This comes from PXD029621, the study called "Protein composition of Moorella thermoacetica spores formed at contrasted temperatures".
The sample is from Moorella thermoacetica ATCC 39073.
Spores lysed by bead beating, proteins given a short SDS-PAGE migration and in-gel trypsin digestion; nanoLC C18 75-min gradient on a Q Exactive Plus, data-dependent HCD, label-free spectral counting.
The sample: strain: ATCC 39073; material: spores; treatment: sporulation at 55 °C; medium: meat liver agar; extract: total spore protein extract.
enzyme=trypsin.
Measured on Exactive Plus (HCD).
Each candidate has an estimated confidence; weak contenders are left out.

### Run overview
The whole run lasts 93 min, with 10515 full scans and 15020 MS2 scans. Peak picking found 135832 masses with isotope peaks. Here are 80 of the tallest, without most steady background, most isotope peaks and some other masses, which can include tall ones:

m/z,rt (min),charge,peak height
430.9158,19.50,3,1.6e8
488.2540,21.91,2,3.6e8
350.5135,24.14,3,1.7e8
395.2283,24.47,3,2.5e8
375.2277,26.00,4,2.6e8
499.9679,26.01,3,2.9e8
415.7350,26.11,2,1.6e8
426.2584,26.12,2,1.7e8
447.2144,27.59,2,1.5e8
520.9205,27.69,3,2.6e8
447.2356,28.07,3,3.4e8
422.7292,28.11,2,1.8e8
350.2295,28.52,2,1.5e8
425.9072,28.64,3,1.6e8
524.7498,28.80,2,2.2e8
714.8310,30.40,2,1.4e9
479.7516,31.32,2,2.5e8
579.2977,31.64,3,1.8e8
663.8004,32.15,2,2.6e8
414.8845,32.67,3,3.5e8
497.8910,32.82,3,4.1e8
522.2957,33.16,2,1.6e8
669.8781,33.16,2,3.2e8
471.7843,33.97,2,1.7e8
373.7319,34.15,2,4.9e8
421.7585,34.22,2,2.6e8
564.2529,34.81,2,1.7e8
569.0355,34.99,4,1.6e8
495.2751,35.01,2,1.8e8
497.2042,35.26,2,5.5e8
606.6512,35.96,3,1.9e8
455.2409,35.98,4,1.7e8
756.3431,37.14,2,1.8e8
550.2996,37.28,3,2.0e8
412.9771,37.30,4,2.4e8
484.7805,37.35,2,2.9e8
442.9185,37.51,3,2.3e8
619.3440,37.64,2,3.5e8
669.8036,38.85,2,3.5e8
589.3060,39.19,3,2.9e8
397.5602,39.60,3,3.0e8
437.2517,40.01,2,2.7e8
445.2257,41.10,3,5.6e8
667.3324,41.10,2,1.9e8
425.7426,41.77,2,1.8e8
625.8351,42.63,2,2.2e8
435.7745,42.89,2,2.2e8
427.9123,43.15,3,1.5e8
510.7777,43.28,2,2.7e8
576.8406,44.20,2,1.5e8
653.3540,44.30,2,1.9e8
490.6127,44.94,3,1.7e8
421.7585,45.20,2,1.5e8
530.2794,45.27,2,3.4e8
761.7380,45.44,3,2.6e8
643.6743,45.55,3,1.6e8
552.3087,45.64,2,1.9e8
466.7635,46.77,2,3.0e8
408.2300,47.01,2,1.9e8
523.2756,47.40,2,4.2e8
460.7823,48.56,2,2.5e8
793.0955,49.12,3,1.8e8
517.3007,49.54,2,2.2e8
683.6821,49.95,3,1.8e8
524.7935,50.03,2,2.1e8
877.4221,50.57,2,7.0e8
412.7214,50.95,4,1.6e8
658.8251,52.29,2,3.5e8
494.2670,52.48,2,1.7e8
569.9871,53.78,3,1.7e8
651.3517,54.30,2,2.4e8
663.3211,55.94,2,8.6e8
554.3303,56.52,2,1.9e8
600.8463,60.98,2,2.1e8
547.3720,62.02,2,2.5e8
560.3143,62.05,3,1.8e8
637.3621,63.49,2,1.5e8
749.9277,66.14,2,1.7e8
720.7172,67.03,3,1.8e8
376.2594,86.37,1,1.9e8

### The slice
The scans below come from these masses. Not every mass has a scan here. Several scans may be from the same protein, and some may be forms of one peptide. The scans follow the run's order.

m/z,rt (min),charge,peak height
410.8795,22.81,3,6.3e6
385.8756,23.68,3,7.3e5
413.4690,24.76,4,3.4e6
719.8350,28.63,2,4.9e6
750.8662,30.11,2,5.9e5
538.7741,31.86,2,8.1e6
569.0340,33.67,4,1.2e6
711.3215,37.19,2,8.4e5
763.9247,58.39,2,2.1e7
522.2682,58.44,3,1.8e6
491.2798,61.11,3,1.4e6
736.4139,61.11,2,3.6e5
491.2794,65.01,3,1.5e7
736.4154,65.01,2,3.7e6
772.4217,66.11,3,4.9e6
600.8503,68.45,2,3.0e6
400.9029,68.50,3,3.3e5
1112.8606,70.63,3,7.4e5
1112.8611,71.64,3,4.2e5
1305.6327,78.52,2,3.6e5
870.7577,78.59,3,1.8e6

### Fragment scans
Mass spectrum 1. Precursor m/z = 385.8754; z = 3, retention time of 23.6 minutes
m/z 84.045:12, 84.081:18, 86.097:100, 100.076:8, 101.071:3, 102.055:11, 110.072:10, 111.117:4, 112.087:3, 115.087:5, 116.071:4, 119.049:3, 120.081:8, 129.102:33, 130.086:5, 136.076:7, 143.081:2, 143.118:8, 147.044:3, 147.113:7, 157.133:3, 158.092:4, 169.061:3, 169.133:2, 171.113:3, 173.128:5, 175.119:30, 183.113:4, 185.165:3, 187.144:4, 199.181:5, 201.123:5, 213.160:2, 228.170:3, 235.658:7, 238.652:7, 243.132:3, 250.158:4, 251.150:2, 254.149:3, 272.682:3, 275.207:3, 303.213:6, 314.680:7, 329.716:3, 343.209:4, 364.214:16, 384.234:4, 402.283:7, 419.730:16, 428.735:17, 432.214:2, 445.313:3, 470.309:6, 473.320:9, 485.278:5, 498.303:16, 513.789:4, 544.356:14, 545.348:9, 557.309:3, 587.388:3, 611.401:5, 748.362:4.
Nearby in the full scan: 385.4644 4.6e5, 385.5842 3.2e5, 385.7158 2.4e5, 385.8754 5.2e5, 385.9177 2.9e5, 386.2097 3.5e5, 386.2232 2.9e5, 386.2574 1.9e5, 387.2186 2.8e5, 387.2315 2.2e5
Interpretation: EGLEVERPAR (confident)
Annotated peaks:
m/z 84.045:12 imm. E-18, 84.081:18 none, 86.097:100 imm. L/I, 100.076:8 none, 101.071:3 none, 102.055:11 a1, 110.072:10 none, 111.117:4 none, 112.087:3 imm. R-17, 115.087:5 none, 116.071:4 none, 119.049:3 none, 120.081:8 none, 129.102:33 none, 130.086:5 none, 136.076:7 none, 143.081:2 none, 143.118:8 int. GL-28, 147.044:3 none, 147.113:7 none, 157.133:3 none, 158.092:4 y1-17, 169.061:3 b2-18, 169.133:2 none, 171.113:3 int. GL, 173.128:5 none, 175.119:30 y1, 183.113:4 none, 185.165:3 none, 187.144:4 none, 199.181:5 none, 201.123:5 none, 213.160:2 none, 228.170:3 none, 235.658:7 none, 238.652:7 none, 243.132:3 int. LE, 250.158:4 y4^2, 251.150:2 none, 254.149:3 none, 272.682:3 none, 275.207:3 none, 303.213:6 none, 314.680:7 y5^2, 329.716:3 none, 343.209:4 y3, 364.214:16 y6^2, 384.234:4 none, 402.283:7 none, 419.730:16 y7-18^2, 428.735:17 y7^2, 432.214:2 none, 445.313:3 none, 470.309:6 none, 473.320:9 none, 485.278:5 y8^2, 498.303:16 none, 513.789:4 y9^2, 544.356:14 none, 545.348:9 none, 557.309:3 none, 587.388:3 none, 611.401:5 none, 748.362:4 none.
Another precursor seems to contribute: VREIIAAVKR (3+), giving y2 (303.213), y3 (402.283), y4 (473.320), b4 (498.303), y5 (544.356)

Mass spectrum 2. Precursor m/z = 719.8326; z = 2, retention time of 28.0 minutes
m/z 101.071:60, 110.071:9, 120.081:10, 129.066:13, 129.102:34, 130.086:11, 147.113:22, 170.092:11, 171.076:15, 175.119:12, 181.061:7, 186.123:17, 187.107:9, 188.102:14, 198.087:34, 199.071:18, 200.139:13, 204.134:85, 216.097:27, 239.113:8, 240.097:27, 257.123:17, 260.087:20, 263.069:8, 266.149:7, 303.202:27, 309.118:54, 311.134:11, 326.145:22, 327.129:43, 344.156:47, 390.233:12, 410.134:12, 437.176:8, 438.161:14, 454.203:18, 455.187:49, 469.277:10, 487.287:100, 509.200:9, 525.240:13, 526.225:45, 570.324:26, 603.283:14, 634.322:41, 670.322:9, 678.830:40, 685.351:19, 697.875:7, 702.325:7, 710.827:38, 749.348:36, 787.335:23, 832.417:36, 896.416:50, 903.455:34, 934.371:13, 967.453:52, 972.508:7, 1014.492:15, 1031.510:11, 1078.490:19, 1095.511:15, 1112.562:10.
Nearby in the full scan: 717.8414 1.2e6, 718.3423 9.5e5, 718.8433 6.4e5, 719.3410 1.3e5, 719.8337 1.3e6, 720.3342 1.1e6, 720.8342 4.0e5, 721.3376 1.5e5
Interpretation: QSQQAFDM[+15.9949]PSVGK (confident)
Annotated peaks:
m/z 101.071:60 a1, 110.071:9 none, 120.081:10 imm. F, 129.066:13 none, 129.102:34 y1-18, 130.086:11 y1-17, 147.113:22 y1, 170.092:11 none, 171.076:15 none, 175.119:12 none, 181.061:7 none, 186.123:17 y2-18, 187.107:9 y2-17, 188.102:14 a2, 198.087:34 b2-18, 199.071:18 b2-17, 200.139:13 none, 204.134:85 y2, 216.097:27 b2, 239.113:8 none, 240.097:27 none, 257.123:17 int. QQ, 260.087:20 none, 263.069:8 int. DM[+15.9949], 266.149:7 none, 303.202:27 y3, 309.118:54 none, 311.134:11 none, 326.145:22 b3-18, 327.129:43 b3-17, 344.156:47 b3, 390.233:12 y4, 410.134:12 int. FDM[+15.9949], 437.176:8 none, 438.161:14 none, 454.203:18 b4-18, 455.187:49 b4-17, 469.277:10 y5-18, 487.287:100 y5, 509.200:9 none, 525.240:13 b5-18, 526.225:45 b5-17, 570.324:26 y6-64, 603.283:14 y11-18^2, 634.322:41 y6, 670.322:9 none, 678.830:40 none, 685.351:19 y7-64, 697.875:7 none, 702.325:7 none, 710.827:38 precursor-18^2, 749.348:36 y7, 787.335:23 b7-18, 832.417:36 y8-64, 896.416:50 y8, 903.455:34 y9-64, 934.371:13 b8-18, 967.453:52 y9, 972.508:7 none, 1014.492:15 none, 1031.510:11 y10-64, 1078.490:19 y10-17, 1095.511:15 y10, 1112.562:10 none.

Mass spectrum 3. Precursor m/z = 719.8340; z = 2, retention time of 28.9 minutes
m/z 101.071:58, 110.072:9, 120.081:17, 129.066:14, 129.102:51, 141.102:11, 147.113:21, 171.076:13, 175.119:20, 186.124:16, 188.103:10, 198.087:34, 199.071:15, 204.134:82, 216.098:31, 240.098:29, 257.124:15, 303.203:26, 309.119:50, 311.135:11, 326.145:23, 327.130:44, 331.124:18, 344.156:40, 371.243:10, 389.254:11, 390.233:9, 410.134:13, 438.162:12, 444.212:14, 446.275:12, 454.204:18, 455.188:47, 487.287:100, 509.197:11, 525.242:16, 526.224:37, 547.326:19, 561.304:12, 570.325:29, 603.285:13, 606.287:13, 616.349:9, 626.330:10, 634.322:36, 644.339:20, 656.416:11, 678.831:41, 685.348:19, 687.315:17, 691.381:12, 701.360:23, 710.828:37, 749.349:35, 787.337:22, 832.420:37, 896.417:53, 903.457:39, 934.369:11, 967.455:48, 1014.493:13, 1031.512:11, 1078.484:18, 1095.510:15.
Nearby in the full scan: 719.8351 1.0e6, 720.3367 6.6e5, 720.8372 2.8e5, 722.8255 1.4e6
Same precursor as scan 2. Shared peaks include that scan's y3, y4, y5, y6, y7, y8, y9 and y10.
Interpretation: QSQQAFDM[+15.9949]PSVGK (confident)
Annotated peaks:
m/z 101.071:58 a1, 110.072:9 none, 120.081:17 imm. F, 129.066:14 none, 129.102:51 y1-18, 141.102:11 none, 147.113:21 y1, 171.076:13 none, 175.119:20 none, 186.124:16 y2-18, 188.103:10 a2, 198.087:34 b2-18, 199.071:15 b2-17, 204.134:82 y2, 216.098:31 b2, 240.098:29 none, 257.124:15 int. QQ, 303.203:26 y3, 309.119:50 none, 311.135:11 none, 326.145:23 b3-18, 327.130:44 b3-17, 331.124:18 none, 344.156:40 b3, 371.243:10 none, 389.254:11 none, 390.233:9 y4, 410.134:13 int. FDM[+15.9949], 438.162:12 none, 444.212:14 none, 446.275:12 none, 454.204:18 b4-18, 455.188:47 b4-17, 487.287:100 y5, 509.197:11 none, 525.242:16 b5-18, 526.224:37 b5-17, 547.326:19 none, 561.304:12 none, 570.325:29 y6-64, 603.285:13 y11-18^2, 606.287:13 none, 616.349:9 none, 626.330:10 none, 634.322:36 y6, 644.339:20 none, 656.416:11 none, 678.831:41 none, 685.348:19 y7-64, 687.315:17 none, 691.381:12 none, 701.360:23 none, 710.828:37 precursor-18^2, 749.349:35 y7, 787.337:22 b7-18, 832.420:37 y8-64, 896.417:53 y8, 903.457:39 y9-64, 934.369:11 b8-18, 967.455:48 y9, 1014.493:13 none, 1031.512:11 y10-64, 1078.484:18 y10-17, 1095.510:15 y10.

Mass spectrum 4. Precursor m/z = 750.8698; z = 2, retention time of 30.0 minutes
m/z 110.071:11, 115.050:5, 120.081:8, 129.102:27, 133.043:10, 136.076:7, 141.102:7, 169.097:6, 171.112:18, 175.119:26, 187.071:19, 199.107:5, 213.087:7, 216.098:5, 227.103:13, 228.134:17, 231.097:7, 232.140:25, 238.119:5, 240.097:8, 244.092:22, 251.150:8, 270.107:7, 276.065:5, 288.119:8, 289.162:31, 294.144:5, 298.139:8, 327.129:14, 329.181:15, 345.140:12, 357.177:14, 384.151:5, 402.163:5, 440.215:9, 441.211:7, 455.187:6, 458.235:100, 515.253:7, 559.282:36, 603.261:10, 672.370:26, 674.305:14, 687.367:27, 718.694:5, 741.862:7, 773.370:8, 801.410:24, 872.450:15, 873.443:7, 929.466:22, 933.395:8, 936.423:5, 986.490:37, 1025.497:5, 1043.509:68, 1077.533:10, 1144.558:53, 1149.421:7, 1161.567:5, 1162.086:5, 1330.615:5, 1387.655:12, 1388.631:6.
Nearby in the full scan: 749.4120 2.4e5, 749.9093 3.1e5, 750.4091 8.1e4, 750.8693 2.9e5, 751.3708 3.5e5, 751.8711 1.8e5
Interpretation: IGGETGGGAELTPEGR (confident)
Annotated peaks:
m/z 110.071:11 none, 115.050:5 int. GG, 120.081:8 none, 129.102:27 none, 133.043:10 none, 136.076:7 none, 141.102:7 none, 169.097:6 none, 171.112:18 b2, 175.119:26 y1, 187.071:19 int. GE, 199.107:5 int. TP, 213.087:7 int. ET-18, 216.098:5 int. TGG, 227.103:13 int. PE, 228.134:17 b3, 231.097:7 int. ET, 232.140:25 y2, 238.119:5 none, 240.097:8 none, 244.092:22 int. GGE, 251.150:8 none, 270.107:7 int. GET-18, 276.065:5 none, 288.119:8 int. GET, 289.162:31 none, 294.144:5 none, 298.139:8 none, 327.129:14 none, 329.181:15 a4, 345.140:12 int. GGET, 357.177:14 b4, 384.151:5 none, 402.163:5 none, 440.215:9 b5-18, 441.211:7 y4-17, 455.187:6 none, 458.235:100 y4, 515.253:7 b6, 559.282:36 y5, 603.261:10 none, 672.370:26 y6, 674.305:14 none, 687.367:27 none, 718.694:5 none, 741.862:7 precursor-18^2, 773.370:8 none, 801.410:24 y7, 872.450:15 y8, 873.443:7 none, 929.466:22 y9, 933.395:8 none, 936.423:5 none, 986.490:37 y10, 1025.497:5 b12-18, 1043.509:68 b12, 1077.533:10 none, 1144.558:53 y12, 1149.421:7 none, 1161.567:5 none, 1162.086:5 none, 1330.615:5 y14, 1387.655:12 y15, 1388.631:6 none.

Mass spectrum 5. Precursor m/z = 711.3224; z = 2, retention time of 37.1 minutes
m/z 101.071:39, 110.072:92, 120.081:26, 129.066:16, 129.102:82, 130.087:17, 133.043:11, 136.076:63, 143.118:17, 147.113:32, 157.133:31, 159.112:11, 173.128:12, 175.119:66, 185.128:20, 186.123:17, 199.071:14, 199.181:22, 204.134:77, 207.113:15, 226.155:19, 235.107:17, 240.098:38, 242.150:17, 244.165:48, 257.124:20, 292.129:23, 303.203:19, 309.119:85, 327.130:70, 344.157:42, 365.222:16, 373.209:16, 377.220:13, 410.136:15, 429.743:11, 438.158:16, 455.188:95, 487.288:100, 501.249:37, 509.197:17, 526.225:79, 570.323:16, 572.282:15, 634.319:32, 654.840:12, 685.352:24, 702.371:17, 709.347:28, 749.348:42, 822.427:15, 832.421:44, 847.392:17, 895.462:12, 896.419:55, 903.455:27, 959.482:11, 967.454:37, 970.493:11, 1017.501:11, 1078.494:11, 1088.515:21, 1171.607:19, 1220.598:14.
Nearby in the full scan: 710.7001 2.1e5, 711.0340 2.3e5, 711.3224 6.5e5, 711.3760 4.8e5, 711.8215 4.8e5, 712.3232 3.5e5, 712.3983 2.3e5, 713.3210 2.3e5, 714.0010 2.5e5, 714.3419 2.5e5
Relative to scan 2, the neutral mass is about 17.02 Da lighter. Shared peaks include that scan's y1, y2, y3, y5, y6, y7, y8 and y9. Shifted by that mass: that scan's b2 to 199.071, b3 to 327.130.
Interpretation: [-17.0265]-QSQQAFDM[+15.9949]PSVGK (confident)
Annotated peaks:
m/z 101.071:39 imm. Q, 110.072:92 none, 120.081:26 imm. F, 129.066:16 none, 129.102:82 y1-18, 130.087:17 y1-17, 133.043:11 none, 136.076:63 none, 143.118:17 none, 147.113:32 y1, 157.133:31 none, 159.112:11 none, 173.128:12 none, 175.119:66 none, 185.128:20 none, 186.123:17 y2-18, 199.071:14 b2, 199.181:22 none, 204.134:77 y2, 207.113:15 none, 226.155:19 none, 235.107:17 none, 240.098:38 none, 242.150:17 none, 244.165:48 none, 257.124:20 int. QQ, 292.129:23 none, 303.203:19 y3, 309.119:85 b3-18, 327.130:70 b3, 344.157:42 int. SQQ, 365.222:16 none, 373.209:16 y4-17, 377.220:13 none, 410.136:15 int. FDM[+15.9949], 429.743:11 none, 438.158:16 b4-17, 455.188:95 b4, 487.288:100 y5, 501.249:37 none, 509.197:17 b5-17, 526.225:79 b5, 570.323:16 y6-64, 572.282:15 none, 634.319:32 y6, 654.840:12 none, 685.352:24 y7-64, 702.371:17 none, 709.347:28 none, 749.348:42 y7, 822.427:15 none, 832.421:44 y8-64, 847.392:17 none, 895.462:12 none, 896.419:55 y8, 903.455:27 y9-64, 959.482:11 none, 967.454:37 y9, 970.493:11 none, 1017.501:11 none, 1078.494:11 y10-17, 1088.515:21 none, 1171.607:19 none, 1220.598:14 none.

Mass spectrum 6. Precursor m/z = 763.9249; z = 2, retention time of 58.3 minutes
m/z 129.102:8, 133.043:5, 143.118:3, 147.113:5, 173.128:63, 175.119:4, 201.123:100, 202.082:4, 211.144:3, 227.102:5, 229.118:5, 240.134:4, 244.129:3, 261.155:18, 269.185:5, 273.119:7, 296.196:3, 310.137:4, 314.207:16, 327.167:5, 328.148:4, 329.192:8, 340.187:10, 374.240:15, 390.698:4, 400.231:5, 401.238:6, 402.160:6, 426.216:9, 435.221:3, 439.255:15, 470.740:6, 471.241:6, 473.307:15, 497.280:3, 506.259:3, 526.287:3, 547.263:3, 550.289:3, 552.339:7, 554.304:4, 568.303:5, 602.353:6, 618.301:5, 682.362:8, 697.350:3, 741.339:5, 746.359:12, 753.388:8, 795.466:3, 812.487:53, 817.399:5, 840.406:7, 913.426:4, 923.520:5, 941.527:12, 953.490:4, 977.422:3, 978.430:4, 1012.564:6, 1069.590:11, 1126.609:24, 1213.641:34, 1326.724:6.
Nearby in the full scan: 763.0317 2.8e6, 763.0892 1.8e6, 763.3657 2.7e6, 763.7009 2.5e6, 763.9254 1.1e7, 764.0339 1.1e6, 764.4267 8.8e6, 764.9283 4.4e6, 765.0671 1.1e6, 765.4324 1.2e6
Interpretation: SLLSGGAEPLEVINK (confident)
Annotated peaks:
m/z 129.102:8 y1-18, 133.043:5 none, 143.118:3 none, 147.113:5 y1, 173.128:63 a2, 175.119:4 none, 201.123:100 b2, 202.082:4 int. SGG, 211.144:3 int. PL, 227.102:5 int. EP, 229.118:5 int. EV, 240.134:4 none, 244.129:3 y2-17, 261.155:18 y2, 269.185:5 none, 273.119:7 int. SGGA, 296.196:3 b3-18, 310.137:4 none, 314.207:16 b3, 327.167:5 none, 328.148:4 none, 329.192:8 none, 340.187:10 int. EPL, 374.240:15 y3, 390.698:4 none, 400.231:5 none, 401.238:6 b4, 402.160:6 none, 426.216:9 none, 435.221:3 none, 439.255:15 int. PLEV, 470.740:6 none, 471.241:6 none, 473.307:15 y4, 497.280:3 none, 506.259:3 none, 526.287:3 y10-18^2, 547.263:3 none, 550.289:3 none, 552.339:7 int. PLEVI, 554.304:4 none, 568.303:5 b7-18, 602.353:6 y5, 618.301:5 none, 682.362:8 none, 697.350:3 b8-18, 741.339:5 none, 746.359:12 none, 753.388:8 none, 795.466:3 y7-17, 812.487:53 y7, 817.399:5 none, 840.406:7 none, 913.426:4 none, 923.520:5 y8-18, 941.527:12 y8, 953.490:4 none, 977.422:3 none, 978.430:4 none, 1012.564:6 y9, 1069.590:11 y10, 1126.609:24 y11, 1213.641:34 y12, 1326.724:6 y13.

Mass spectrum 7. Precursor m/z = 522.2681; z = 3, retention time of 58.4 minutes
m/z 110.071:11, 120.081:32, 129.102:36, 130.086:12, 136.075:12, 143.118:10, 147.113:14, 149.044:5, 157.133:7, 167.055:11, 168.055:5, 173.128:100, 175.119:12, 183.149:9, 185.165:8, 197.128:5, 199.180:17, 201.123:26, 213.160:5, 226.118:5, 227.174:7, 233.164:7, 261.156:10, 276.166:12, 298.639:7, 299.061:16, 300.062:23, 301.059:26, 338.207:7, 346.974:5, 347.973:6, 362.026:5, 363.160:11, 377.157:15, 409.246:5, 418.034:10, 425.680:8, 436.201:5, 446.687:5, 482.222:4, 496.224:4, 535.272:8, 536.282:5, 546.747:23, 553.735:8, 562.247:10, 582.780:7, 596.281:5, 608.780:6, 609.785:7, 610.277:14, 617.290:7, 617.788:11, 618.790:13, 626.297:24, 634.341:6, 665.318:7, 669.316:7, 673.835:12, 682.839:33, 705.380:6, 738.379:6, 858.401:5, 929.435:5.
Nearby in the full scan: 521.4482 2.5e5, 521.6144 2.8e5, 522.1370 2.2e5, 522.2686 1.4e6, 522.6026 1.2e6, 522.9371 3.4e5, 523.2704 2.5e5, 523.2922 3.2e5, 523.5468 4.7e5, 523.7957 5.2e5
Interpretation: SLLSGGAEPLEVINK with a calcium ion in place of two protons (+37.947 Da); the site is not settled (tentative)
Annotated peaks:
m/z 110.071:11 none, 120.081:32 none, 129.102:36 y1-18, 130.086:12 y1-17, 136.075:12 none, 143.118:10 none, 147.113:14 y1, 149.044:5 none, 157.133:7 none, 167.055:11 none, 168.055:5 none, 173.128:100 a2, 175.119:12 none, 183.149:9 none, 185.165:8 none, 197.128:5 none, 199.180:17 none, 201.123:26 b2, 213.160:5 none, 226.118:5 none, 227.174:7 none, 233.164:7 none, 261.156:10 y2, 276.166:12 none, 298.639:7 none, 299.061:16 none, 300.062:23 none, 301.059:26 none, 338.207:7 none, 346.974:5 none, 347.973:6 none, 362.026:5 none, 363.160:11 none, 377.157:15 none, 409.246:5 none, 418.034:10 none, 425.680:8 none, 436.201:5 none, 446.687:5 none, 482.222:4 none, 496.224:4 none, 535.272:8 none, 536.282:5 none, 546.747:23 none, 553.735:8 none, 562.247:10 none, 582.780:7 y11^2, 596.281:5 none, 608.780:6 none, 609.785:7 none, 610.277:14 none, 617.290:7 y12-18^2, 617.788:11 y12-17^2, 618.790:13 none, 626.297:24 y12^2, 634.341:6 none, 665.318:7 none, 669.316:7 none, 673.835:12 y13-18^2, 682.839:33 y13^2, 705.380:6 none, 738.379:6 none, 858.401:5 none, 929.435:5 none.

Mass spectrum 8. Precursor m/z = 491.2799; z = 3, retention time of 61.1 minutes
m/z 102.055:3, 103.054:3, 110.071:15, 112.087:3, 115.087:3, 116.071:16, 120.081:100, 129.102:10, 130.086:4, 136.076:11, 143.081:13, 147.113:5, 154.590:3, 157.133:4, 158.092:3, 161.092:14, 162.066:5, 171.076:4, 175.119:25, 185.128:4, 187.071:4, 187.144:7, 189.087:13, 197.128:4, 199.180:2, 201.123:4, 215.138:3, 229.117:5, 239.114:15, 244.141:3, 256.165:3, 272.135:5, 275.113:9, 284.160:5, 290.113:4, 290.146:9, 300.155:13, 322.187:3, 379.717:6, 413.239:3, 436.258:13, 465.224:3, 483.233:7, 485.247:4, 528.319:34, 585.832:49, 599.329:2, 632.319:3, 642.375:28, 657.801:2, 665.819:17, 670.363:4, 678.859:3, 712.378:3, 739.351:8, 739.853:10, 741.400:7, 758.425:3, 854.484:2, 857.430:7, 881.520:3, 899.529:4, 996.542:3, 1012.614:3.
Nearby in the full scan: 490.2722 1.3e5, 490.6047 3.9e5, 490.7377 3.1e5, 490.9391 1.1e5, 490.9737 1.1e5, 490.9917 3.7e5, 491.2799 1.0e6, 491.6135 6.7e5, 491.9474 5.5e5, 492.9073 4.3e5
Interpretation: STIDALIAAGLRDR (confident)
Annotated peaks:
m/z 102.055:3 none, 103.054:3 none, 110.071:15 none, 112.087:3 imm. R-17, 115.087:3 none, 116.071:16 none, 120.081:100 none, 129.102:10 none, 130.086:4 none, 136.076:11 none, 143.081:13 none, 147.113:5 none, 154.590:3 none, 157.133:4 none, 158.092:3 y1-17, 161.092:14 a2, 162.066:5 none, 171.076:4 b2-18, 175.119:25 y1, 185.128:4 none, 187.071:4 none, 187.144:7 none, 189.087:13 b2, 197.128:4 none, 199.180:2 none, 201.123:4 none, 215.138:3 none, 229.117:5 none, 239.114:15 none, 244.141:3 none, 256.165:3 int. IAA, 272.135:5 y2-18, 275.113:9 none, 284.160:5 b3-18, 290.113:4 none, 290.146:9 y2, 300.155:13 int. IDA, 322.187:3 none, 379.717:6 y7^2, 413.239:3 int. IDAL, 436.258:13 y8^2, 465.224:3 none, 483.233:7 none, 485.247:4 none, 528.319:34 y10^2, 585.832:49 y11^2, 599.329:2 y5-17, 632.319:3 none, 642.375:28 y12^2, 657.801:2 none, 665.819:17 none, 670.363:4 y6-17, 678.859:3 none, 712.378:3 none, 739.351:8 none, 739.853:10 none, 741.400:7 y7-17, 758.425:3 y7, 854.484:2 y8-17, 857.430:7 none, 881.520:3 none, 899.529:4 none, 996.542:3 none, 1012.614:3 none.

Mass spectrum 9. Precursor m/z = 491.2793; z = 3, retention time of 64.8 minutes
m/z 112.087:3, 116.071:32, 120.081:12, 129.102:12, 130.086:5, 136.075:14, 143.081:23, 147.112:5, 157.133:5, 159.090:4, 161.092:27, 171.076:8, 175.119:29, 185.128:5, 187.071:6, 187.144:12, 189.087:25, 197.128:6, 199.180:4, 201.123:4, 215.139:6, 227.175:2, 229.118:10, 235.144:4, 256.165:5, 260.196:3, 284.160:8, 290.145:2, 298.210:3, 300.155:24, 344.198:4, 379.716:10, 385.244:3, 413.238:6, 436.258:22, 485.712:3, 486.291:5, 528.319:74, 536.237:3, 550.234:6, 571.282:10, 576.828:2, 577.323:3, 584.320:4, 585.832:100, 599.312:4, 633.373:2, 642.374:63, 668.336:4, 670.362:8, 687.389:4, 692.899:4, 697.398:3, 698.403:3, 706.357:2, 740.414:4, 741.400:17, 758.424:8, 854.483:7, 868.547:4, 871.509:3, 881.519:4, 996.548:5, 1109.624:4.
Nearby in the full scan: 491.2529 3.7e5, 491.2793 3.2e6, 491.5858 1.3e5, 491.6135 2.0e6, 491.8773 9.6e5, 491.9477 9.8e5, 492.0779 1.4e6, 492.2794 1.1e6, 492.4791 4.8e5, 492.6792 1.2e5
Same precursor as scan 8, but 4 min later. Shared peaks include scan 8's y1, y2, y7, y7^2, y8^2, y10^2, y11^2 and y12^2.
Interpretation: STIDALIAAGLRDR (confident)
Annotated peaks:
m/z 112.087:3 imm. R-17, 116.071:32 none, 120.081:12 none, 129.102:12 none, 130.086:5 none, 136.075:14 none, 143.081:23 int. AA, 147.112:5 none, 157.133:5 int. AL-28, 159.090:4 none, 161.092:27 a2, 171.076:8 b2-18, 175.119:29 y1, 185.128:5 int. AL, 187.071:6 int. DA, 187.144:12 int. TI-28, 189.087:25 b2, 197.128:6 int. TI-18, 199.180:4 int. LI-28, 201.123:4 int. ID-28, 215.139:6 int. TI, 227.175:2 int. LI, 229.118:10 int. ID, 235.144:4 none, 256.165:5 int. IAA, 260.196:3 none, 284.160:8 b3-18, 290.145:2 y2, 298.210:3 int. ALI, 300.155:24 int. IDA, 344.198:4 y6^2, 379.716:10 y7^2, 385.244:3 none, 413.238:6 int. IDAL, 436.258:22 y8^2, 485.712:3 none, 486.291:5 none, 528.319:74 y10^2, 536.237:3 none, 550.234:6 none, 571.282:10 none, 576.828:2 y11-18^2, 577.323:3 y11-17^2, 584.320:4 none, 585.832:100 y11^2, 599.312:4 none, 633.373:2 y12-18^2, 642.374:63 y12^2, 668.336:4 none, 670.362:8 y6-17, 687.389:4 y6, 692.899:4 y13^2, 697.398:3 none, 698.403:3 none, 706.357:2 none, 740.414:4 y7-18, 741.400:17 y7-17, 758.424:8 y7, 854.483:7 y8-17, 868.547:4 none, 871.509:3 y8, 881.519:4 none, 996.548:5 none, 1109.624:4 none.

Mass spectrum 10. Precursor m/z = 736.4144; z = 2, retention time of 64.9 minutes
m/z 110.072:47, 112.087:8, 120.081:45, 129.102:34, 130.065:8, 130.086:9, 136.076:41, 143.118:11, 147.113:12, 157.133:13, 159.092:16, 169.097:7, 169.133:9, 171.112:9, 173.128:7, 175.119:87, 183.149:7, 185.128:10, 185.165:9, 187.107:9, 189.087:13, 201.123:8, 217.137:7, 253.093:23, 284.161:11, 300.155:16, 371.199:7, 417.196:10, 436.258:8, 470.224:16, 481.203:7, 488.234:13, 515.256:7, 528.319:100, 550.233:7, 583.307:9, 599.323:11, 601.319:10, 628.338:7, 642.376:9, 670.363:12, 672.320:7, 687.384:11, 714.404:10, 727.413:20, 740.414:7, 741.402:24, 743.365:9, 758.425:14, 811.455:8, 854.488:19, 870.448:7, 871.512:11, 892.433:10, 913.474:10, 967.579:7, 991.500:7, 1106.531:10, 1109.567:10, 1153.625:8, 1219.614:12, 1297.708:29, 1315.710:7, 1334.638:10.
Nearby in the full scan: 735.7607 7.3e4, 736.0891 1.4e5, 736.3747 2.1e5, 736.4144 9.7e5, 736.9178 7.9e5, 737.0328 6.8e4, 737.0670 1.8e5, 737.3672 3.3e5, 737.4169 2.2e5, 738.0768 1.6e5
Same neutral mass as scan 9, in a different charge state and at about the same time. Recurring here: scan 9's b2, y1, y6, y7, y8, y8^2, y10^2 and y12^2.
Interpretation: STIDALIAAGLRDR (confident)
Annotated peaks:
m/z 110.072:47 none, 112.087:8 imm. R-17, 120.081:45 none, 129.102:34 none, 130.065:8 none, 130.086:9 none, 136.076:41 none, 143.118:11 int. GL-28, 147.113:12 none, 157.133:13 int. AL-28, 159.092:16 none, 169.097:7 none, 169.133:9 none, 171.112:9 int. GL, 173.128:7 none, 175.119:87 y1, 183.149:7 none, 185.128:10 int. AL, 185.165:9 none, 187.107:9 none, 189.087:13 b2, 201.123:8 none, 217.137:7 none, 253.093:23 none, 284.161:11 b3-18, 300.155:16 int. IDA, 371.199:7 y7-17^2, 417.196:10 b4, 436.258:8 y8^2, 470.224:16 b5-18, 481.203:7 none, 488.234:13 b5, 515.256:7 none, 528.319:100 y10^2, 550.233:7 none, 583.307:9 b6-18, 599.323:11 y5-17, 601.319:10 b6, 628.338:7 none, 642.376:9 y12^2, 670.363:12 y6-17, 672.320:7 none, 687.384:11 y6, 714.404:10 b7, 727.413:20 precursor-18^2, 740.414:7 y7-18, 741.402:24 y7-17, 743.365:9 none, 758.425:14 y7, 811.455:8 none, 854.488:19 y8-17, 870.448:7 none, 871.512:11 y8, 892.433:10 none, 913.474:10 none, 967.579:7 none, 991.500:7 none, 1106.531:10 none, 1109.567:10 none, 1153.625:8 y11-17, 1219.614:12 none, 1297.708:29 b13, 1315.710:7 none, 1334.638:10 none.

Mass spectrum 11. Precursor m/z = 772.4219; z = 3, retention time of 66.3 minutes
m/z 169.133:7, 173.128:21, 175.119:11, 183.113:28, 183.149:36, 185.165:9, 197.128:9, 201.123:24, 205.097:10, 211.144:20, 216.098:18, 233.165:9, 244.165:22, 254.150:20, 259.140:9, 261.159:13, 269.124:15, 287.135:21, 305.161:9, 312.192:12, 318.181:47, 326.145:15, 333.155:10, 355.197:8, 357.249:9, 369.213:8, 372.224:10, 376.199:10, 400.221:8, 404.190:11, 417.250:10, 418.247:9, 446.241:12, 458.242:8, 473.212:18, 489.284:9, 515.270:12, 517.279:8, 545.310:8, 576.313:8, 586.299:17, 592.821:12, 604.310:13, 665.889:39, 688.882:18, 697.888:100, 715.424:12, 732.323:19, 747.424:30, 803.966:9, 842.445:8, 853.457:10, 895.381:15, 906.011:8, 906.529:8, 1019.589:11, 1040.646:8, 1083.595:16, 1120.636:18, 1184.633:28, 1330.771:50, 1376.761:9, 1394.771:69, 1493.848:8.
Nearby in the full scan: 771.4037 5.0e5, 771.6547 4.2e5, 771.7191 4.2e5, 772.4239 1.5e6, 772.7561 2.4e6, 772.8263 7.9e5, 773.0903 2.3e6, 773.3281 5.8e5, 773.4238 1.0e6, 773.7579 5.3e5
Interpretation: no reliable match

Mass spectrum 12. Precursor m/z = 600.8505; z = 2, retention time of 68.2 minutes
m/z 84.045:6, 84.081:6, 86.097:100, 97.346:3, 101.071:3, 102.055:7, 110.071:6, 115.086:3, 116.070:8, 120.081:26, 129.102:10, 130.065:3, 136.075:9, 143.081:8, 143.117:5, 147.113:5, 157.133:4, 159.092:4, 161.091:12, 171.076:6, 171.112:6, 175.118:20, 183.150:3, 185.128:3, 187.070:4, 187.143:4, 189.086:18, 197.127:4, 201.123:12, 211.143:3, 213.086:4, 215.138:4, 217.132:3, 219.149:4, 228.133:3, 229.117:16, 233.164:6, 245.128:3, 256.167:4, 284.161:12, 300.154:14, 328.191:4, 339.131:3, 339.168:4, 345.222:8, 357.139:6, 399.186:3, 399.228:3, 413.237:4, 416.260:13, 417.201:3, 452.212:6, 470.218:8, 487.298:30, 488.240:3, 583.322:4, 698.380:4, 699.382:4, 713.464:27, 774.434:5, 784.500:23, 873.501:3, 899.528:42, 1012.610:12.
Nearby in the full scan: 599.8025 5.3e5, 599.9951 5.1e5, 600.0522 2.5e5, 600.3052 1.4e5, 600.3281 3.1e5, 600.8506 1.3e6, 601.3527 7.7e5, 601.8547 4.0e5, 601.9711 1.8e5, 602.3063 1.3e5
Against scan 10, this peptide measures about 271.13 Da lighter. Shared peaks include that scan's b2 and y1. Shifted by that mass: scan 10's y6 to 416.260 (y4 here), y7 to 487.298 (y5 here).
Interpretation: STIDALIAAGLR (confident)
Annotated peaks:
m/z 84.045:6 none, 84.081:6 none, 86.097:100 imm. L/I, 97.346:3 none, 101.071:3 none, 102.055:7 none, 110.071:6 none, 115.086:3 int. AA-28, 116.070:8 none, 120.081:26 none, 129.102:10 none, 130.065:3 none, 136.075:9 none, 143.081:8 int. AA, 143.117:5 int. GL-28, 147.113:5 none, 157.133:4 int. AL-28, 159.092:4 none, 161.091:12 a2, 171.076:6 b2-18, 171.112:6 int. GL, 175.118:20 y1, 183.150:3 none, 185.128:3 int. AL, 187.070:4 int. DA, 187.143:4 int. TI-28, 189.086:18 b2, 197.127:4 int. TI-18, 201.123:12 int. ID-28, 211.143:3 none, 213.086:4 none, 215.138:4 int. TI, 217.132:3 none, 219.149:4 none, 228.133:3 none, 229.117:16 int. ID, 233.164:6 none, 245.128:3 none, 256.167:4 int. IAA, 284.161:12 b3-18, 300.154:14 int. IDA, 328.191:4 none, 339.131:3 none, 339.168:4 none, 345.222:8 y3, 357.139:6 none, 399.186:3 b4-18, 399.228:3 none, 413.237:4 int. IDAL, 416.260:13 y4, 417.201:3 none, 452.212:6 none, 470.218:8 b5-18, 487.298:30 y5, 488.240:3 none, 583.322:4 none, 698.380:4 none, 699.382:4 none, 713.464:27 y7, 774.434:5 none, 784.500:23 y8, 873.501:3 none, 899.528:42 y9, 1012.610:12 y10.

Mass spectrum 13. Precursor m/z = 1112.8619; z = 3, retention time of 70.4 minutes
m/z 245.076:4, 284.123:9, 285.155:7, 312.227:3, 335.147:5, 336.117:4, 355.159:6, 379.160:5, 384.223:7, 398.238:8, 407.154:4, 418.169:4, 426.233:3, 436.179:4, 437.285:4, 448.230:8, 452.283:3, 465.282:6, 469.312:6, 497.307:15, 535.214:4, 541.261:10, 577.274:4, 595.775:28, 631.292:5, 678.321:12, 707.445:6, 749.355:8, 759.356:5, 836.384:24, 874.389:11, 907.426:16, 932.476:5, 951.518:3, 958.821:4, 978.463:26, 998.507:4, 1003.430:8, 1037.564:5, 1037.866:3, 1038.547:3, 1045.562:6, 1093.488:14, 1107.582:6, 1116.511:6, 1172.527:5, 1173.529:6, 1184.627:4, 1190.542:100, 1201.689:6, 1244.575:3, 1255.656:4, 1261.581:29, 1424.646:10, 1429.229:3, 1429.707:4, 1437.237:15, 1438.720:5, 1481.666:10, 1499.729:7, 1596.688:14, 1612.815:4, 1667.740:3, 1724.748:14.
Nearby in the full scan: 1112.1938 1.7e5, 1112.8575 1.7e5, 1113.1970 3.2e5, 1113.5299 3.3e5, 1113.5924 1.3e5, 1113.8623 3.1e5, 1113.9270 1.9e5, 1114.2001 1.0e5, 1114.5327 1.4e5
Interpretation: VIVGGAPLSQDFADEIGADGYAPDAASATELC[+57.0215]R (confident)
Annotated peaks:
m/z 245.076:4 int. DE, 284.123:9 int. APD, 285.155:7 int. VGGA, 312.227:3 b3, 335.147:5 y2, 336.117:4 int. DGY, 355.159:6 int. APDA, 379.160:5 none, 384.223:7 none, 398.238:8 none, 407.154:4 int. ADGY, 418.169:4 none, 426.233:3 int. PLSQ, 436.179:4 none, 437.285:4 none, 448.230:8 y3, 452.283:3 none, 465.282:6 none, 469.312:6 a6, 497.307:15 b6, 535.214:4 none, 541.261:10 int. PLSQD, 577.274:4 y4, 595.775:28 y11^2, 631.292:5 y12^2, 678.321:12 y5, 707.445:6 b8, 749.355:8 y6, 759.356:5 none, 836.384:24 y7, 874.389:11 none, 907.426:16 y8, 932.476:5 none, 951.518:3 none, 958.821:4 none, 978.463:26 y9, 998.507:4 none, 1003.430:8 none, 1037.564:5 b11, 1037.866:3 none, 1038.547:3 none, 1045.562:6 none, 1093.488:14 y10, 1107.582:6 none, 1116.511:6 none, 1172.527:5 y11-18, 1173.529:6 y11-18 M+1, 1184.627:4 b12, 1190.542:100 y11, 1201.689:6 none, 1244.575:3 none, 1255.656:4 b13, 1261.581:29 y12, 1424.646:10 y13, 1429.229:3 none, 1429.707:4 none, 1437.237:15 none, 1438.720:5 none, 1481.666:10 y14, 1499.729:7 b15, 1596.688:14 y15, 1612.815:4 b16, 1667.740:3 y16, 1724.748:14 y17.

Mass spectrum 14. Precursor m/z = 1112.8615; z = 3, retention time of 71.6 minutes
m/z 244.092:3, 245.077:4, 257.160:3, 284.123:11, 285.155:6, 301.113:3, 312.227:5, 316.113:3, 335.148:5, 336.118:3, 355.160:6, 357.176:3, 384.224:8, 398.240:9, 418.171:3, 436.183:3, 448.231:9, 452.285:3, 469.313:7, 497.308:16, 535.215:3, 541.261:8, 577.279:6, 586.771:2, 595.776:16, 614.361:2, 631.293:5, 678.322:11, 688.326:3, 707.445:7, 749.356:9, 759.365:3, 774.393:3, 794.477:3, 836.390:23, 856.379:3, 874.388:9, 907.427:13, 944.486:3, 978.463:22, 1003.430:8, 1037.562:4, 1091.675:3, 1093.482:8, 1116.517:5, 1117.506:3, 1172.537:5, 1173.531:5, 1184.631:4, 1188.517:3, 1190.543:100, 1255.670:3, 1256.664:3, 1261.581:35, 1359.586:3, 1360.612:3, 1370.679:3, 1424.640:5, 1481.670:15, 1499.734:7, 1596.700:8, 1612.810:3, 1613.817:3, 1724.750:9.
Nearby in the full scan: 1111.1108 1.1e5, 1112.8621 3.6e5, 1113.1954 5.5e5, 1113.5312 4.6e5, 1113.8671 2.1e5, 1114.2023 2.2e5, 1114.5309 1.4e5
The same precursor as scan 13. The peaks in common include scan 13's y11, y11^2, y12, y12^2, y13, y14, y15 and y17.
Interpretation: VIVGGAPLSQDFADEIGADGYAPDAASATELC[+57.0215]R (confident)
Annotated peaks:
m/z 244.092:3 int. QD, 245.077:4 int. DE, 257.160:3 none, 284.123:11 int. APD, 285.155:6 int. VGGA, 301.113:3 int. GADG, 312.227:5 b3, 316.113:3 int. ADE, 335.148:5 y2, 336.118:3 int. DGY, 355.160:6 int. APDA, 357.176:3 int. IGAD, 384.224:8 none, 398.240:9 none, 418.171:3 none, 436.183:3 none, 448.231:9 y3, 452.285:3 none, 469.313:7 a6, 497.308:16 b6, 535.215:3 none, 541.261:8 int. PLSQD, 577.279:6 y4, 586.771:2 y11-18^2, 595.776:16 y11^2, 614.361:2 none, 631.293:5 y12^2, 678.322:11 y5, 688.326:3 int. PLSQDF, 707.445:7 b8, 749.356:9 y6, 759.365:3 none, 774.393:3 none, 794.477:3 b9, 836.390:23 y7, 856.379:3 none, 874.388:9 none, 907.427:13 y8, 944.486:3 none, 978.463:22 y9, 1003.430:8 none, 1037.562:4 b11, 1091.675:3 none, 1093.482:8 y10, 1116.517:5 none, 1117.506:3 none, 1172.537:5 y11-18, 1173.531:5 y11-17, 1184.631:4 b12, 1188.517:3 none, 1190.543:100 y11, 1255.670:3 b13, 1256.664:3 b13 M+1, 1261.581:35 y12, 1359.586:3 none, 1360.612:3 none, 1370.679:3 b14, 1424.640:5 y13, 1481.670:15 y14, 1499.734:7 b15, 1596.700:8 y15, 1612.810:3 b16, 1613.817:3 b16 M+1, 1724.750:9 y17.

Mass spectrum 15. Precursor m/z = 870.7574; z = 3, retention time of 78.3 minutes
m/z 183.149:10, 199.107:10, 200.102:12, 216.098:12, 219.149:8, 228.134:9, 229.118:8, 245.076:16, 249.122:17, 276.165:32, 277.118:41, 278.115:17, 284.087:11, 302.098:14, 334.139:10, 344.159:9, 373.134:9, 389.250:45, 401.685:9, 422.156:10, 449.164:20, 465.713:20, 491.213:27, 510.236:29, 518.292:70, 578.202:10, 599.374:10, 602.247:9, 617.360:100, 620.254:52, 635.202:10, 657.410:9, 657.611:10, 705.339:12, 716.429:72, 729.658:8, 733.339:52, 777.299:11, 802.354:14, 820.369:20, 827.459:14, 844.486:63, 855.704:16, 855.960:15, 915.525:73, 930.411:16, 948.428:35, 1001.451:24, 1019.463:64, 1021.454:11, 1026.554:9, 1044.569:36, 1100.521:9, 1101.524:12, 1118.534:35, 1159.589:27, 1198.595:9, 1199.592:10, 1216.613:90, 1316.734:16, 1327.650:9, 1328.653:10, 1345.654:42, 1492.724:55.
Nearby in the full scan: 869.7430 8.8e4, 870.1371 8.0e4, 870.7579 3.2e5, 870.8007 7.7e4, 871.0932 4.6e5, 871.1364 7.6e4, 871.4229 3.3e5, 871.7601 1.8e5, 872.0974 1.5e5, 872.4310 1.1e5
Interpretation: PTYEELSQAVFEGDEAQVVELTR (confident)
Annotated peaks:
m/z 183.149:10 none, 199.107:10 b2, 200.102:12 int. QA, 216.098:12 int. SQ, 219.149:8 none, 228.134:9 int. QV, 229.118:8 int. VE, 245.076:16 int. DE, 249.122:17 int. FE-28, 276.165:32 y2, 277.118:41 int. FE, 278.115:17 none, 284.087:11 int. EGD-18, 302.098:14 int. EGD, 334.139:10 int. FEG, 344.159:9 b3-18, 373.134:9 int. GDEA, 389.250:45 y3, 401.685:9 none, 422.156:10 int. YEE, 449.164:20 int. FEGD, 465.713:20 none, 491.213:27 b4, 510.236:29 none, 518.292:70 y4, 578.202:10 none, 599.374:10 none, 602.247:9 b5-18, 617.360:100 y5, 620.254:52 b5, 635.202:10 none, 657.410:9 none, 657.611:10 none, 705.339:12 a6, 716.429:72 y6, 729.658:8 none, 733.339:52 b6, 777.299:11 none, 802.354:14 b7-18, 820.369:20 b7, 827.459:14 y7-17, 844.486:63 y7, 855.704:16 none, 855.960:15 none, 915.525:73 y8, 930.411:16 b8-18, 948.428:35 b8, 1001.451:24 b9-18, 1019.463:64 b9, 1021.454:11 none, 1026.554:9 y9-18, 1044.569:36 y9, 1100.521:9 b10-18, 1101.524:12 b10-18 M+1, 1118.534:35 b10, 1159.589:27 y10, 1198.595:9 y11-18, 1199.592:10 y11-17, 1216.613:90 y11, 1316.734:16 none, 1327.650:9 y12-18, 1328.653:10 y12-18 M+1, 1345.654:42 y12, 1492.724:55 y13.

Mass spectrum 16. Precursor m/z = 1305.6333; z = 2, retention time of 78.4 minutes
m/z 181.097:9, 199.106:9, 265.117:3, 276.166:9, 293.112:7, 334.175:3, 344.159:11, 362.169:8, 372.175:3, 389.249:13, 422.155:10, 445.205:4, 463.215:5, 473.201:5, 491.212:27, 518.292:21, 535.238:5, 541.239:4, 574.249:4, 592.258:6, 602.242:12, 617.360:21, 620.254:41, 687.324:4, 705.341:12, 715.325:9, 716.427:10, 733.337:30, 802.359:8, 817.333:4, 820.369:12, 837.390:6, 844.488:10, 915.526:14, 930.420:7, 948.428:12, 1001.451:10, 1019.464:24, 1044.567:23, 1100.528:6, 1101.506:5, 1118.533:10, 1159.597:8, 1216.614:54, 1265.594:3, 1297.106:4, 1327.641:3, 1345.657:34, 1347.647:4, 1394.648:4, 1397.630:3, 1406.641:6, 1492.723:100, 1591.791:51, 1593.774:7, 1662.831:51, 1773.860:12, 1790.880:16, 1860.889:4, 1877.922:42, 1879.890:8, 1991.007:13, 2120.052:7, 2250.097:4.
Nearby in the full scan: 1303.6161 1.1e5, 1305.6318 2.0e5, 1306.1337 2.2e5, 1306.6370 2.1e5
Same neutral mass as scan 15, at another charge and at about the same time. Recurring here: that scan's y6, y7, y8, y9, y10, y11, y12 and y13.
Interpretation: PTYEELSQAVFEGDEAQVVELTR (confident)
Annotated peaks:
m/z 181.097:9 b2-18, 199.106:9 b2, 265.117:3 int. TY, 276.166:9 y2, 293.112:7 int. YE, 334.175:3 a3, 344.159:11 b3-18, 362.169:8 b3, 372.175:3 int. EEL, 389.249:13 y3, 422.155:10 int. YEE, 445.205:4 none, 463.215:5 a4, 473.201:5 b4-18, 491.212:27 b4, 518.292:21 y4, 535.238:5 int. YEEL, 541.239:4 none, 574.249:4 none, 592.258:6 a5, 602.242:12 b5-18, 617.360:21 y5, 620.254:41 b5, 687.324:4 none, 705.341:12 a6, 715.325:9 b6-18, 716.427:10 y6, 733.337:30 b6, 802.359:8 b7-18, 817.333:4 none, 820.369:12 b7, 837.390:6 none, 844.488:10 y7, 915.526:14 y8, 930.420:7 b8-18, 948.428:12 b8, 1001.451:10 b9-18, 1019.464:24 b9, 1044.567:23 y9, 1100.528:6 b10-18, 1101.506:5 b10-17, 1118.533:10 b10, 1159.597:8 y10, 1216.614:54 y11, 1265.594:3 b11, 1297.106:4 precursor-17^2, 1327.641:3 y12-18, 1345.657:34 y12, 1347.647:4 none, 1394.648:4 b12, 1397.630:3 none, 1406.641:6 none, 1492.723:100 y13, 1591.791:51 y14, 1593.774:7 none, 1662.831:51 y15, 1773.860:12 y16-17, 1790.880:16 y16, 1860.889:4 y17-17, 1877.922:42 y17, 1879.890:8 none, 1991.007:13 y18, 2120.052:7 y19, 2250.097:4 none.

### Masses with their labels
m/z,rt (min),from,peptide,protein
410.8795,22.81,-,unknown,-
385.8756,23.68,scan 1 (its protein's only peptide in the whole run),EGLEVERPAR,truB (rests on one peptide)
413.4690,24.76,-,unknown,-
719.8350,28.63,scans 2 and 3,QSQQAFDM[+15.9949]PSVGK,5-methyltetrahydrofolate--homocysteine S-methyltransferase (Q2RJ67)
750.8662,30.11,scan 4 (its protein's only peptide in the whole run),IGGETGGGAELTPEGR,"Transcriptional regulator, ModE family (Q2RMD4) (rests on one peptide)"
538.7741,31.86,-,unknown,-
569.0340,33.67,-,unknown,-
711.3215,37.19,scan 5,[-17.0265]-QSQQAFDM[+15.9949]PSVGK,5-methyltetrahydrofolate--homocysteine S-methyltransferase (Q2RJ67)
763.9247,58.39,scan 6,SLLSGGAEPLEVINK,5-methyltetrahydrofolate--homocysteine S-methyltransferase (Q2RJ67)
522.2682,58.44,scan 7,SLLSGGAEPLEVINK with a calcium ion in place of two protons (+37.947 Da) (unlocalised) (only a guess),"5-methyltetrahydrofolate--homocysteine S-methyltransferase (Q2RJ67), if the peptide is right"
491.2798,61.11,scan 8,STIDALIAAGLRDR,5-methyltetrahydrofolate--homocysteine S-methyltransferase (Q2RJ67)
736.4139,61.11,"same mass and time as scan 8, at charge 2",STIDALIAAGLRDR,5-methyltetrahydrofolate--homocysteine S-methyltransferase (Q2RJ67)
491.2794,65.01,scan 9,STIDALIAAGLRDR,5-methyltetrahydrofolate--homocysteine S-methyltransferase (Q2RJ67)
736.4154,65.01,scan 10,STIDALIAAGLRDR,5-methyltetrahydrofolate--homocysteine S-methyltransferase (Q2RJ67)
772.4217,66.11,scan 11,unknown,-
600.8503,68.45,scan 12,STIDALIAAGLR,5-methyltetrahydrofolate--homocysteine S-methyltransferase (Q2RJ67)
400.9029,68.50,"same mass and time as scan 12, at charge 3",STIDALIAAGLR,5-methyltetrahydrofolate--homocysteine S-methyltransferase (Q2RJ67)
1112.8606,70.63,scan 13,VIVGGAPLSQDFADEIGADGYAPDAASATELC[+57.0215]R,5-methyltetrahydrofolate--homocysteine S-methyltransferase (Q2RJ67)
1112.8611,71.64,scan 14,VIVGGAPLSQDFADEIGADGYAPDAASATELC[+57.0215]R,5-methyltetrahydrofolate--homocysteine S-methyltransferase (Q2RJ67)
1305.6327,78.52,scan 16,PTYEELSQAVFEGDEAQVVELTR,5-methyltetrahydrofolate--homocysteine S-methyltransferase (Q2RJ67)
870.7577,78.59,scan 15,PTYEELSQAVFEGDEAQVVELTR,5-methyltetrahydrofolate--homocysteine S-methyltransferase (Q2RJ67)

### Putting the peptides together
- Scans 2, 3, 5, 6, 8, 9, 10, 12, 13, 14, 15 and 16: 6 peptides of 5-methyltetrahydrofolate--homocysteine S-methyltransferase (Moth_1208, Q2RJ67). These scans cover residues 2-39, 78-90, 158-171 and 174-206 of its 210 residues. Scan 7 may belong here too.